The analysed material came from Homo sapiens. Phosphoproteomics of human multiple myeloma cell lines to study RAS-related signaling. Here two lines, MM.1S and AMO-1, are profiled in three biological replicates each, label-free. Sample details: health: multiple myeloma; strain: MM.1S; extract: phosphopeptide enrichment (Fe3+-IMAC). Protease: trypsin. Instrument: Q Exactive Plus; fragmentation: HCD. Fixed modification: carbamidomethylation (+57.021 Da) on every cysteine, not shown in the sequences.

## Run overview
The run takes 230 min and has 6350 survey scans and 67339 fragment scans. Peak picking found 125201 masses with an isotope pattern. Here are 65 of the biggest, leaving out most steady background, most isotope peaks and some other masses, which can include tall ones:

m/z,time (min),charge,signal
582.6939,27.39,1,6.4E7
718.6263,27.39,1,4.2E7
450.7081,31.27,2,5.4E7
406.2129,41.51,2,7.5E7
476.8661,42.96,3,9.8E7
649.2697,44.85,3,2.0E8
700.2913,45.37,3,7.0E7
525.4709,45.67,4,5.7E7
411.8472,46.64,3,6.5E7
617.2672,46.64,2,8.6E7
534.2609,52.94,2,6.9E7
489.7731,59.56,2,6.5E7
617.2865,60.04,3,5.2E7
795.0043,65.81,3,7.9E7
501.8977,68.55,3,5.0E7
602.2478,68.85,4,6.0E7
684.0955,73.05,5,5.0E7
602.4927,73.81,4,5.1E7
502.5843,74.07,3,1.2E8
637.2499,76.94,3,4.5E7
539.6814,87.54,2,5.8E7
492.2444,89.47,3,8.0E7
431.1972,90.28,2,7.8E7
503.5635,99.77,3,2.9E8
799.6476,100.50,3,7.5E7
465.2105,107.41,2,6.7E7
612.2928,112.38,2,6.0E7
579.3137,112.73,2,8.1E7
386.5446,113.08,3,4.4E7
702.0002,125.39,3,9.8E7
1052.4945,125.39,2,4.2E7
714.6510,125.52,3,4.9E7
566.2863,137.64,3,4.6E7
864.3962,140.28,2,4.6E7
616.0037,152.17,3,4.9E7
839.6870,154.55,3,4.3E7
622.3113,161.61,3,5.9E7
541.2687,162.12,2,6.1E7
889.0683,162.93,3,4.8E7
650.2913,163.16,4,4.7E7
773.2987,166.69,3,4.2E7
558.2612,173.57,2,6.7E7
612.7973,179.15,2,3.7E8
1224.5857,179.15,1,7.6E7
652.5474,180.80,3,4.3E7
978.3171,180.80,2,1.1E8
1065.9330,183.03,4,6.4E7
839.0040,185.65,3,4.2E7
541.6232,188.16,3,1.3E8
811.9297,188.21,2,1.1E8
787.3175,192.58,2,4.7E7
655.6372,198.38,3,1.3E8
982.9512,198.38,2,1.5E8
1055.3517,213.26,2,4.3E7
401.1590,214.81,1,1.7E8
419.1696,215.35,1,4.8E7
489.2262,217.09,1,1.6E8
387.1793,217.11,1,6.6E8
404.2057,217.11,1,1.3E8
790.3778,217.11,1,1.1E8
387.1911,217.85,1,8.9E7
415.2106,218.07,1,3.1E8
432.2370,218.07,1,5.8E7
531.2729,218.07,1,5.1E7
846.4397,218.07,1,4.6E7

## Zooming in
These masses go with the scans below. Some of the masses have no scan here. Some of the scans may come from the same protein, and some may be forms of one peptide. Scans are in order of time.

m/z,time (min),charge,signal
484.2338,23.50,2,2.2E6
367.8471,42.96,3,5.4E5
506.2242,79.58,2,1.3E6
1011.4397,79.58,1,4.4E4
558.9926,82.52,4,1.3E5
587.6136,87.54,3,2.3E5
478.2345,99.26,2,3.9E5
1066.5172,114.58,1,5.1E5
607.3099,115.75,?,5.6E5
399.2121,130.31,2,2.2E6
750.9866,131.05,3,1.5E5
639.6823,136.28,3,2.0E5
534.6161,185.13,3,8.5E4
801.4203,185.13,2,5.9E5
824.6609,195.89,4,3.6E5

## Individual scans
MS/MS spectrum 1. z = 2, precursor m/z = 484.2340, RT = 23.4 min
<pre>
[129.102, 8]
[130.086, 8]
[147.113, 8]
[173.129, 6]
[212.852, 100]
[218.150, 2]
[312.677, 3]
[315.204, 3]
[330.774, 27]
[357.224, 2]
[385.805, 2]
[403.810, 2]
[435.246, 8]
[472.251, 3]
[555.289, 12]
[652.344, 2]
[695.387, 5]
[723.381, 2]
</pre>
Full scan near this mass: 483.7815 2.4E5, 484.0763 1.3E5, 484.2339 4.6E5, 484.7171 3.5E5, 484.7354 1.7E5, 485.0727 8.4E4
Putative peptide: SIRDT[Phospho]PAK
Chance of being right: 99%
Assigned peaks: 147.11 y1 +K; 218.15 y2 +A; 315.20 y3 +P; 357.22 b3 +SIR; 472.25 b4 +D; 129.10 y1-H2O; 130.09 y1-NH3; 555.29 b5-H3PO4; 652.34 b6-H3PO4; 723.38 b7-H3PO4; 173.13 a2; 435.25 prec-H3PO4^2+

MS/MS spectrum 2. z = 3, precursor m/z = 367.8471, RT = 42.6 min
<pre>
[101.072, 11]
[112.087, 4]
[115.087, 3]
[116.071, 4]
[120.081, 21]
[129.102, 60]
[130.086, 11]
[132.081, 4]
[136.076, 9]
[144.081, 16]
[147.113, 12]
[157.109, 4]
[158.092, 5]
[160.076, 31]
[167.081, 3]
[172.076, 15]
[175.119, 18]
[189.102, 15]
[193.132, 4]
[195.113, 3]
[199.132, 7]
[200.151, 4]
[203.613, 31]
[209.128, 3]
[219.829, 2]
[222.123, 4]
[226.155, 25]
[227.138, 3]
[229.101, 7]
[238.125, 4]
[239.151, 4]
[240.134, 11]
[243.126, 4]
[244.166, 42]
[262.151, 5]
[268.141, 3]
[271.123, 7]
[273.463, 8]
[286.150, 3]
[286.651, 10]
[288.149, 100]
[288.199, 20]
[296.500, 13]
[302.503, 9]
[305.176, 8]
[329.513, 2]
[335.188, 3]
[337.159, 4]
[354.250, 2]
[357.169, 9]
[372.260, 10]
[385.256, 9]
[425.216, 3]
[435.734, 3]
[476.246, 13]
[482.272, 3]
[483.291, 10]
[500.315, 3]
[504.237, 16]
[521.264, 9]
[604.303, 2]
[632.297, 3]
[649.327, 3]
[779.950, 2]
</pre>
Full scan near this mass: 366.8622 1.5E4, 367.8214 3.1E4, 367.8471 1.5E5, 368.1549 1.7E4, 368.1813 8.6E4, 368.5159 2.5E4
Putative peptide: RMS[Phospho]FQKPK
Chance of being right: 99%
Assigned peaks: 147.11 y1 +K; 244.17 y2 +P; 372.26 y3 +K; 500.32 y4 +Q; 288.15 b2 +RM; 129.10 y1-H2O; 130.09 y1-NH3; 226.16 y2-H2O; 227.14 y2-NH3; 354.25 y3-H2O; 483.29 y4-NH3; 271.12 b2-NH3; 357.17 b3-H3PO4; 504.24 b4-H3PO4; 632.30 b5-H3PO4; 335.19 prec-H3PO4^3+; 101.07 imm. Q; 112.09 imm. R-NH3; 120.08 imm. F

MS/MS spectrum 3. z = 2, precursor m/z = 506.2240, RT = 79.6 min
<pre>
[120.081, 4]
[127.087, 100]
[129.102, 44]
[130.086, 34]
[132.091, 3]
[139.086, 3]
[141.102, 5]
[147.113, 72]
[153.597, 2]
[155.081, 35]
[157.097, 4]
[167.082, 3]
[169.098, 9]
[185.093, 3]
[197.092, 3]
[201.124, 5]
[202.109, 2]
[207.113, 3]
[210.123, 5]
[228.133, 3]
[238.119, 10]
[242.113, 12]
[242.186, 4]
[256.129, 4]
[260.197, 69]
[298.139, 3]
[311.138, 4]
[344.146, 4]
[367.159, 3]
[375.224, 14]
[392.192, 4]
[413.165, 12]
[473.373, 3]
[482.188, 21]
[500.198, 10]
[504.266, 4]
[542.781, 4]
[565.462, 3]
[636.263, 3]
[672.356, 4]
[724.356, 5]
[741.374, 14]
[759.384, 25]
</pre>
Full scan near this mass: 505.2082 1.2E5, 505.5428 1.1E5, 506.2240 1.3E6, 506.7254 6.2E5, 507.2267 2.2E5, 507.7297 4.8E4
Putative peptide: GPSS[Phospho]VEDIK
Chance of being right: 95%
Assigned peaks: 147.11 y1 +K; 260.20 y2 +I; 375.22 y3 +D; 504.27 y4 +E; 155.08 b2 +GP; 242.11 b3 +S; 129.10 y1-H2O; 130.09 y1-NH3; 242.19 y2-H2O; 672.36 y6-H3PO4; 759.38 y7-H3PO4; 311.14 b4-H3PO4; 127.09 a2; 157.10 internal PS-CO; 167.08 internal PS-H2O; 185.09 internal PS; 344.15 internal VED

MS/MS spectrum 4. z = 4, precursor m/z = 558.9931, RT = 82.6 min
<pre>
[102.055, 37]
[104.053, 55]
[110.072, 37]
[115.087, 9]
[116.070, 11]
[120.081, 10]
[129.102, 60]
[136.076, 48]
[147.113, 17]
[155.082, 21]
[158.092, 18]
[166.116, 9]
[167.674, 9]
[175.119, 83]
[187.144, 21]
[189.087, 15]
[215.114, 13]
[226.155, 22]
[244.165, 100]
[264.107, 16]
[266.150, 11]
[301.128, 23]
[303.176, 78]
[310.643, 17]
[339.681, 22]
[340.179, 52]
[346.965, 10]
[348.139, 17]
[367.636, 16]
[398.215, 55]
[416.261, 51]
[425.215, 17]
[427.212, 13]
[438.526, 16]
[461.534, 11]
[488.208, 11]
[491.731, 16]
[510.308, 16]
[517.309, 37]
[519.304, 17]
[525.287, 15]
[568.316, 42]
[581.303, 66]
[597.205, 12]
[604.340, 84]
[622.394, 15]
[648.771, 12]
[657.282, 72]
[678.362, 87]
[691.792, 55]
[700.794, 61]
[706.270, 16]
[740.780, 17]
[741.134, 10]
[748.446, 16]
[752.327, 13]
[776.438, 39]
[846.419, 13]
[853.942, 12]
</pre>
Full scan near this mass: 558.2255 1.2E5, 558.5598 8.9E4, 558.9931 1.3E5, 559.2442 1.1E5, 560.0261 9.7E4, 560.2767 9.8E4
Putative peptide: RNS[Phospho]YRGHESEDSMSTLAGR
Chance of being right: 98%
Assigned peaks: 175.12 y1 +R; 303.18 y3 +AG; 416.26 y4 +L; 517.31 y5 +T; 604.34 y6 +S; 706.27 b11^2+; 158.09 y1-NH3; 215.11 y2-NH3; 427.21 b7-H3PO4^2+; 491.73 b8-H3PO4^2+; 657.28 b11-H3PO4^2+; 700.79 b12-H3PO4^2+; 740.78 b12-H2O^2+; 189.09 internal ST; 102.06 imm. E; 104.05 imm. M; 110.07 imm. H; 136.08 imm. Y

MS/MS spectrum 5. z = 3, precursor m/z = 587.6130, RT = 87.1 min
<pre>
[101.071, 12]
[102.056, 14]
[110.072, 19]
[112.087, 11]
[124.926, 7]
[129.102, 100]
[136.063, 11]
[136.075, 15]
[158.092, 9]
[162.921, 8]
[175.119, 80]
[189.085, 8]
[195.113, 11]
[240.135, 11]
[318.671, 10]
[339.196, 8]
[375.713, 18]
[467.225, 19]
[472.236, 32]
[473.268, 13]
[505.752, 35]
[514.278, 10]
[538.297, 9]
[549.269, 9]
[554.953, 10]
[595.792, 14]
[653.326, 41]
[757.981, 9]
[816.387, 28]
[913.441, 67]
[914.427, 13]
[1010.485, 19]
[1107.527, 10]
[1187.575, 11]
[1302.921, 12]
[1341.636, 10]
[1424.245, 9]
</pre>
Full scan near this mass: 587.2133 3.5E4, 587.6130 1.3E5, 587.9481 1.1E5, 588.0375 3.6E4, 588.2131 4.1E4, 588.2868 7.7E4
Putative peptide: KESKT[Phospho]PPPYSVYER
Chance of being right: 95%
Assigned peaks: 175.12 y1 +R; 467.23 y3 +YE; 653.33 y5 +SV; 816.39 y6 +Y; 913.44 y7 +P; 1010.49 y8 +P; 505.75 y8^2+; 473.27 b4; 158.09 y1-NH3; 549.27 y4-NH3; 595.79 y10-H3PO4^2+; 240.14 b2-H2O; 375.71 b7-H3PO4^2+; 554.95 prec-H3PO4^3+; 195.11 internal PP; 102.06 imm. E; 112.09 imm. R-NH3; 136.08 imm. Y

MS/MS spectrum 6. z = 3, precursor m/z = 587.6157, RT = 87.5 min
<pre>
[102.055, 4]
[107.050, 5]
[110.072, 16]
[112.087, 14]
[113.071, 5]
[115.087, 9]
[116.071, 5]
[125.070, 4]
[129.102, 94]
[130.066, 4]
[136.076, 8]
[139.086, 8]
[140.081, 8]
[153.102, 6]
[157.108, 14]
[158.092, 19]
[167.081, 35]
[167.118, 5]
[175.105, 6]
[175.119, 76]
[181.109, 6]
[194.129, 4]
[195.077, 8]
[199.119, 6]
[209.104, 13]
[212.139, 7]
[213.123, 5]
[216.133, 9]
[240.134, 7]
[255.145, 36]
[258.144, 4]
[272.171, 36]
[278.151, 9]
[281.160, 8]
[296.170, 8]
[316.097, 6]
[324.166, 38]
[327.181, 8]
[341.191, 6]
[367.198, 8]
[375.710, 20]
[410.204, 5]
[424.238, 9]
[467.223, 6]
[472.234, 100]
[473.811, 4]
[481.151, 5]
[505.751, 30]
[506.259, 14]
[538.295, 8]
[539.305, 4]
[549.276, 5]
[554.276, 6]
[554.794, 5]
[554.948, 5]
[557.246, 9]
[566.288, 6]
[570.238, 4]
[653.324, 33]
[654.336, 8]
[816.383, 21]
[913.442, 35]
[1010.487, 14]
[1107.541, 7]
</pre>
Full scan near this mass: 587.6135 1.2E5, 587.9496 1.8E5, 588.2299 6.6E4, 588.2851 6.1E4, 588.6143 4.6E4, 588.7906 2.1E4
Putative peptide: KESKT[Phospho]PPPYSVYER
Chance of being right: 50%
Next best: KES[Phospho]KTPPPYSVYER, 50%
Assigned peaks for the leading candidate: 175.12 y1 +R; 467.22 y3 +YE; 566.29 y4 +V; 653.32 y5 +S; 816.38 y6 +Y; 913.44 y7 +P; 1010.49 y8 +P; 505.75 y8^2+; 1107.54 y9 +P; 554.28 y9^2+; 258.14 b2 +KE; 157.11 y1-H2O; 158.09 y1-NH3; 240.13 b2-H2O; 327.18 b6-H3PO4^2+; 375.71 b7-H3PO4^2+; 424.24 b8-H3PO4^2+; 554.95 prec-H3PO4^3+; 102.06 imm. E; 112.09 imm. R-NH3; 136.08 imm. Y

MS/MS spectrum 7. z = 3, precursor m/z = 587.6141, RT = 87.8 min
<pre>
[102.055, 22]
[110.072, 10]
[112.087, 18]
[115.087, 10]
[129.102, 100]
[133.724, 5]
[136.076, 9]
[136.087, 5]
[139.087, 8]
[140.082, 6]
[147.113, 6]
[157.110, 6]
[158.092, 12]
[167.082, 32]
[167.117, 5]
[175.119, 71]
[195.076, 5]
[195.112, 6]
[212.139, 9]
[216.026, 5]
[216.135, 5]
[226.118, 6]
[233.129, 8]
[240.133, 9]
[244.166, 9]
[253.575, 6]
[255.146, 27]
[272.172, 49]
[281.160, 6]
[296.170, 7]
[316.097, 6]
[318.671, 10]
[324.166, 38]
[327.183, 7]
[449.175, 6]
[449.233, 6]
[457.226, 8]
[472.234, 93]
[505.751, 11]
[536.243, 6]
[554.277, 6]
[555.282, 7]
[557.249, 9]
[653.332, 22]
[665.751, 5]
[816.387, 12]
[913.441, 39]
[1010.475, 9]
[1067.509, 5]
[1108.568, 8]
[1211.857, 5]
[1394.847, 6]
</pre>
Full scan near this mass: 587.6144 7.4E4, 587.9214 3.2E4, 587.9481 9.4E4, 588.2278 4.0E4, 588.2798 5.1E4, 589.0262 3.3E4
Same precursor as scan 5. The peaks in common include scan 5's y1, y6, y7 and y8^2+.
Putative peptide: KESKT[Phospho]PPPYSVYER
Chance of being right: 60%
Next best: KES[Phospho]KTPPPYSVYER, 30%
Assigned peaks for the leading candidate: 175.12 y1 +R; 816.39 y6; 913.44 y7 +P; 457.23 y7^2+; 505.75 y8^2+ +P; 554.28 y9^2+ +P; 157.11 y1-H2O; 158.09 y1-NH3; 240.13 b2-H2O; 327.18 b6-H3PO4^2+; 102.06 imm. E; 112.09 imm. R-NH3; 136.08 imm. Y

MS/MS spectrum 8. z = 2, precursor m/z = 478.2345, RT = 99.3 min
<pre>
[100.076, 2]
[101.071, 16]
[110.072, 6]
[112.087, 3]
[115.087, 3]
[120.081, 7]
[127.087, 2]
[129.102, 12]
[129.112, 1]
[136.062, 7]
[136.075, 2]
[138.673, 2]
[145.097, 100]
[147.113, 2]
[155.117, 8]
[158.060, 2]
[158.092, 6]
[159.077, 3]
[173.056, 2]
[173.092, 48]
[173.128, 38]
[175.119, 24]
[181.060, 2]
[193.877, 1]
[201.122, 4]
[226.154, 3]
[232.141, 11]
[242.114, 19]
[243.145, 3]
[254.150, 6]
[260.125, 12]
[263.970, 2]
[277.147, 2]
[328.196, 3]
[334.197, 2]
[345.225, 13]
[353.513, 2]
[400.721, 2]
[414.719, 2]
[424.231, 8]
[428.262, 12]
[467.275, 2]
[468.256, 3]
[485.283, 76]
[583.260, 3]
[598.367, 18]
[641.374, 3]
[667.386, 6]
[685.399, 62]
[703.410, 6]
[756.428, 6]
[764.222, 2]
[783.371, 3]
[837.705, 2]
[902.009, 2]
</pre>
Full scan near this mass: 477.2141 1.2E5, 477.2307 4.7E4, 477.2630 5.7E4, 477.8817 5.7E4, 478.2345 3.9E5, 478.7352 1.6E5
Putative peptide: TASIGT[Phospho]LGR
Chance of being right: 99%
Assigned peaks: 175.12 y1 +R; 232.14 y2 +G; 345.23 y3 +L; 583.26 y5 +GT[Phospho]; 783.37 y7 +SI; 173.09 b2 +TA; 260.13 b3 +S; 158.09 y1-NH3; 328.20 y3-NH3; 428.26 y4-H3PO4; 485.28 y5-H3PO4; 243.15 y5-H3PO4^2+; 598.37 y6-H3PO4; 685.40 y7-H3PO4; 242.11 b3-H2O; 145.10 a2; 159.08 internal AS; 173.13 internal SI-CO; 201.12 internal SI; 112.09 imm. R-NH3

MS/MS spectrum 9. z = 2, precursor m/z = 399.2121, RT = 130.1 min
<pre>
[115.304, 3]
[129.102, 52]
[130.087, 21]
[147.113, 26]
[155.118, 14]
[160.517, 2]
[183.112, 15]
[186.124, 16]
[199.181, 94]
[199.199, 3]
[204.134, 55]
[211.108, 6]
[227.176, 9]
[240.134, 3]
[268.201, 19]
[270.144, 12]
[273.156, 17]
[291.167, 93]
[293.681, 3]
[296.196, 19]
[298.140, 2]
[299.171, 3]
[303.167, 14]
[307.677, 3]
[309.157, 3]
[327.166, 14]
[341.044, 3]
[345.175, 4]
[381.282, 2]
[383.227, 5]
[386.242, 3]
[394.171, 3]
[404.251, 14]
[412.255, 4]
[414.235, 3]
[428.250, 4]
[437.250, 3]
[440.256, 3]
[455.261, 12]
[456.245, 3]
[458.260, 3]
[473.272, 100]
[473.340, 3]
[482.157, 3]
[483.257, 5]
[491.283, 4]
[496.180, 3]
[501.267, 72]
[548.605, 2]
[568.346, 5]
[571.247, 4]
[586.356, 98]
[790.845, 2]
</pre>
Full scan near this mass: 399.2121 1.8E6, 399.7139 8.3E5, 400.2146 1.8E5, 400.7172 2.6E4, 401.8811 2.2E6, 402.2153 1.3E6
Putative peptide: LLS[Phospho]ISGK
Chance of being right: 75%
Next best: LLS[Phospho]LSGK, 20%
Assigned peaks for the leading candidate: 147.11 y1 +K; 204.13 y2 +G; 291.17 y3 +S; 404.25 y4 +I; 571.25 y5 +S[Phospho]; 227.18 b2 +LL; 394.17 b3 +S[Phospho]; 129.10 y1-H2O; 130.09 y1-NH3; 186.12 y2-H2O; 273.16 y3-H2O; 386.24 y4-H2O; 473.27 y5-H3PO4; 586.36 y6-H3PO4; 293.68 y6-H3PO4^2+; 296.20 b3-H3PO4; 199.18 a2

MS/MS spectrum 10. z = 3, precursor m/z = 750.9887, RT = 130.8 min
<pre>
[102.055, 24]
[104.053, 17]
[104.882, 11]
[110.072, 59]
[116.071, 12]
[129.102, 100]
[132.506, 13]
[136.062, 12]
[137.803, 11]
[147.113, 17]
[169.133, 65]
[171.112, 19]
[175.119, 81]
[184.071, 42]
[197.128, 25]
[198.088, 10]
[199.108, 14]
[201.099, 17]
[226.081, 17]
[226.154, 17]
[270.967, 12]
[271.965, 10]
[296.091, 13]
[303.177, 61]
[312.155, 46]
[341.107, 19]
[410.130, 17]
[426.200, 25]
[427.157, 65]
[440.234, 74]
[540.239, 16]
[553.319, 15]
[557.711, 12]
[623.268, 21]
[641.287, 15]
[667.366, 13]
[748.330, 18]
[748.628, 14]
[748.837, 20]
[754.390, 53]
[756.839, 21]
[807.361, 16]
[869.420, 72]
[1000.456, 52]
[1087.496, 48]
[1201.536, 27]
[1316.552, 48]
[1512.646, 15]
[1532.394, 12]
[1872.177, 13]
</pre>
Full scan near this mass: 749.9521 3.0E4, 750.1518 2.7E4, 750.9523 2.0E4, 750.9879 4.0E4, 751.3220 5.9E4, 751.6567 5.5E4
Putative peptide: NS[Phospho]QDITPVDNSMDSNIHQR
Chance of being right: 99%
Assigned peaks: 175.12 y1 +R; 303.18 y2 +Q; 440.23 y3 +H; 553.32 y4 +I; 667.37 y5 +N; 754.39 y6 +S; 869.42 y7 +D; 1000.46 y8 +M; 1087.50 y9 +S; 1201.54 y10 +N; 1316.55 y11 +D; 756.84 y13^2+ +PV; 807.36 y14^2+ +T; 748.33 y13-NH3^2+; 184.07 b2-H3PO4; 427.16 b4-H3PO4; 540.24 b5-H3PO4; 641.29 b6-H3PO4; 169.13 internal PV-CO; 171.11 internal TP-CO; 197.13 internal PV; 199.11 internal TP; 312.16 internal PVD; 426.20 internal PVDN; 104.05 imm. M; 110.07 imm. H; 748.84 y13-NH3^2+ iso1

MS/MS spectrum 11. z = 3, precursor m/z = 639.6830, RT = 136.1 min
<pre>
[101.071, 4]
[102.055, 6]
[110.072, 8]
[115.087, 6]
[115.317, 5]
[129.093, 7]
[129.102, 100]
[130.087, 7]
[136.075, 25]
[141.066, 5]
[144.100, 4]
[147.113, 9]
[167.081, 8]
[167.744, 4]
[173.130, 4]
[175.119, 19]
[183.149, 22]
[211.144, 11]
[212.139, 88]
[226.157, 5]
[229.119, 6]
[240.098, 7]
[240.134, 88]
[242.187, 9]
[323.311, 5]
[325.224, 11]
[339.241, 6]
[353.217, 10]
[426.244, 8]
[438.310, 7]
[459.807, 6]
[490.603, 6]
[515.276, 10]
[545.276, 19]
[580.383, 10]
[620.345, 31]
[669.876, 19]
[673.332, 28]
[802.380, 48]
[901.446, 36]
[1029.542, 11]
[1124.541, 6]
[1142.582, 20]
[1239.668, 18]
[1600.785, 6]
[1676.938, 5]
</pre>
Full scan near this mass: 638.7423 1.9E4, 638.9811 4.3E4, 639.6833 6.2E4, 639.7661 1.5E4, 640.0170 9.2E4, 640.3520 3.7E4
Putative peptide: GT[Phospho]VIKVPLKVEQANNAR
Chance of being right: 99%
Assigned peaks: 175.12 y1 +R; 545.28 y5; 673.33 y6 +Q; 802.38 y7 +E; 901.45 y8 +V; 1029.54 y9 +K; 515.28 y9^2+; 1239.67 y11 +PL; 620.35 y11^2+; 669.88 y12^2+ +V; 141.07 b2-H3PO4; 240.13 b3-H3PO4; 353.22 b4-H3PO4; 580.38 b6-H3PO4; 459.81 b9-H3PO4^2+; 183.15 internal PL-CO; 211.14 internal PL; 229.12 internal VE; 242.19 internal IK; 325.22 internal KVP; 339.24 internal PLK; 438.31 internal IKVP; 101.07 imm. Q; 102.06 imm. E

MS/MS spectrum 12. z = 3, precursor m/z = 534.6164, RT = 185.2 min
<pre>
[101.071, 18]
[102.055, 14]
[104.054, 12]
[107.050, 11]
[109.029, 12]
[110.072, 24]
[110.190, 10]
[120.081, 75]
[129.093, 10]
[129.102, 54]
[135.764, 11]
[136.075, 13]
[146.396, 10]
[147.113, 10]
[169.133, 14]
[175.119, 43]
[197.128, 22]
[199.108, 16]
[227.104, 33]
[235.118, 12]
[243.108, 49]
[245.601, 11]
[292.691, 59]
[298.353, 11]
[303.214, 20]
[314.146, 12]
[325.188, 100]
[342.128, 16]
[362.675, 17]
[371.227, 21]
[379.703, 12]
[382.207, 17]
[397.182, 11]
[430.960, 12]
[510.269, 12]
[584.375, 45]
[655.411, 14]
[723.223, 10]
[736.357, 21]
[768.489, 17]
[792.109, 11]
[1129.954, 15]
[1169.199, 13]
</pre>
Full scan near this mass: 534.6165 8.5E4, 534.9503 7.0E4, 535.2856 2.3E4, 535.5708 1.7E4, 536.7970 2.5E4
Putative peptide: AGNALT[Phospho]PELAPVQIK
Chance of being right: 99%
Assigned peaks: 147.11 y1 +K; 584.38 y5; 292.69 y5^2+; 655.41 y6 +A; 768.49 y7 +L; 243.11 b3 +AGN; 314.15 b4 +A; 129.10 y1-H2O; 371.23 y3-NH3; 510.27 b6-H3PO4; 736.36 b8-H3PO4; 101.07 a2; 325.19 internal PVQ; 102.06 imm. E

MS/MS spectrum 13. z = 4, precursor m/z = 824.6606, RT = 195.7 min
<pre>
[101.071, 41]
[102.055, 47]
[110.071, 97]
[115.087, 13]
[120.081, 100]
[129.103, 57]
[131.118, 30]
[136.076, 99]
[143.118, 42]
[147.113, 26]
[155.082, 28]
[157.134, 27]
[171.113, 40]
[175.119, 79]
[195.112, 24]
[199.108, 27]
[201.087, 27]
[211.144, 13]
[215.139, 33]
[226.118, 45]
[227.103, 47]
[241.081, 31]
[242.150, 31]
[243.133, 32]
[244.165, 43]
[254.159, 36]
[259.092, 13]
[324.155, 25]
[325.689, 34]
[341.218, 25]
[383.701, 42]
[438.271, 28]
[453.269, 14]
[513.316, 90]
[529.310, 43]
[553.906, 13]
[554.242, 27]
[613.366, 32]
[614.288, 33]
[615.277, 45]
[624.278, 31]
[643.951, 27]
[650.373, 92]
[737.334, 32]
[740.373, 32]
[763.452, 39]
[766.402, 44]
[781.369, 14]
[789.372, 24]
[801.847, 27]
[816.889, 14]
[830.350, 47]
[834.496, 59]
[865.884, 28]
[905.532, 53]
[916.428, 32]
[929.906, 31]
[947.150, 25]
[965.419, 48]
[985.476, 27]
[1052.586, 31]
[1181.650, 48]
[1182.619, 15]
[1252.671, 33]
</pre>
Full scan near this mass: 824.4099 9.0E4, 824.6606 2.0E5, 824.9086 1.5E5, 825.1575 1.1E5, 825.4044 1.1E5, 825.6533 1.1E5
Putative peptide: RPAERSS[Phospho]PGQTPEEGAQALAEFAALHGPALR at M+1
Chance of being right: 75%
Next best: RPAERS[Phospho]SPGQTPEEGAQALAEFAALHGPALR at M+1, 20%
Assigned peaks for the leading candidate: 175.12 y1 +R; 513.32 y5; 650.37 y6 +H; 325.69 y6^2+; 763.45 y7 +L; 834.50 y8 +A; 905.53 y9 +A; 453.27 y9^2+; 1052.59 y10 +F; 1181.65 y11 +E; 1252.67 y12 +A; 254.16 b2 +RP; 624.28 b11^2+; 737.33 b13^2+ +PE; 801.85 b14^2+ +E; 830.35 b15^2+ +G; 553.91 b15^3+; 865.88 b16^2+ +A; 929.91 b17^2+ +Q; 965.42 b18^2+ +A; 643.95 b18^3+; 766.40 b7-H3PO4; 383.70 b7-H3PO4^2+; 615.28 b11-H2O^2+; 781.37 b15-H3PO4^2+; 816.89 b16-H3PO4^2+; 916.43 b18-H3PO4^2+; 155.08 internal PG; 171.11 internal TP-CO; 199.11 internal TP; 201.09 internal AE; 226.12 internal GPA; 227.10 internal PE; 241.08 internal EE-H2O; 259.09 internal EE; 101.07 imm. Q; 102.06 imm. E; 110.07 imm. H; 120.08 imm. F; 554.24 b15^3+ iso1

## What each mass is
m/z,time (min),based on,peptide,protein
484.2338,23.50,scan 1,SIRDT[Phospho]PAK,NPM1
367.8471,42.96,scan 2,RMS[Phospho]FQKPK,OXR1
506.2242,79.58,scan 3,GPSS[Phospho]VEDIK,NPM1
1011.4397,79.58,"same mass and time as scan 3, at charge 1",GPSS[Phospho]VEDIK,NPM1
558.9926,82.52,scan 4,RNS[Phospho]YRGHESEDSMSTLAGR,NEO1
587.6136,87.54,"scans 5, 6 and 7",KESKT[Phospho]PPPYSVYER,DOCK4
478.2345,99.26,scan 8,TASIGT[Phospho]LGR,NEO1
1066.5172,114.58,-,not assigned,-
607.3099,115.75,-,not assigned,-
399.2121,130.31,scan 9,LLS[Phospho]ISGK (I or L uncertain),NPM1 (or a close relative)
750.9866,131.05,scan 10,NS[Phospho]QDITPVDNSMDSNIHQR,NEO1
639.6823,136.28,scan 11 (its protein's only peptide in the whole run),GT[Phospho]VIKVPLKVEQANNAR,MYO6 (rests on one peptide)
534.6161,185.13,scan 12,AGNALT[Phospho]PELAPVQIK,TFPT
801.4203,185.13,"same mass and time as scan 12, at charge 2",AGNALT[Phospho]PELAPVQIK,TFPT
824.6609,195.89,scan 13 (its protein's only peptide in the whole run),RPAERSS[Phospho]PGQTPEEGAQALAEFAALHGPALR at M+1 (site uncertain),TTLL12 (rests on one peptide)

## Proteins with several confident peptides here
- Scans 1, 3 and 9: 3 peptides of Nucleophosmin (NPM1, P06748). These scans cover residues 135-141, 195-202 and 240-248 of its 294 residues. 1 of the peptides could also come from a close relative.
- Scans 4, 8 and 10: 3 peptides of Neogenin (NEO1, Q92859). These scans cover residues 1193-1230 and 1399-1407 of its 1461 residues.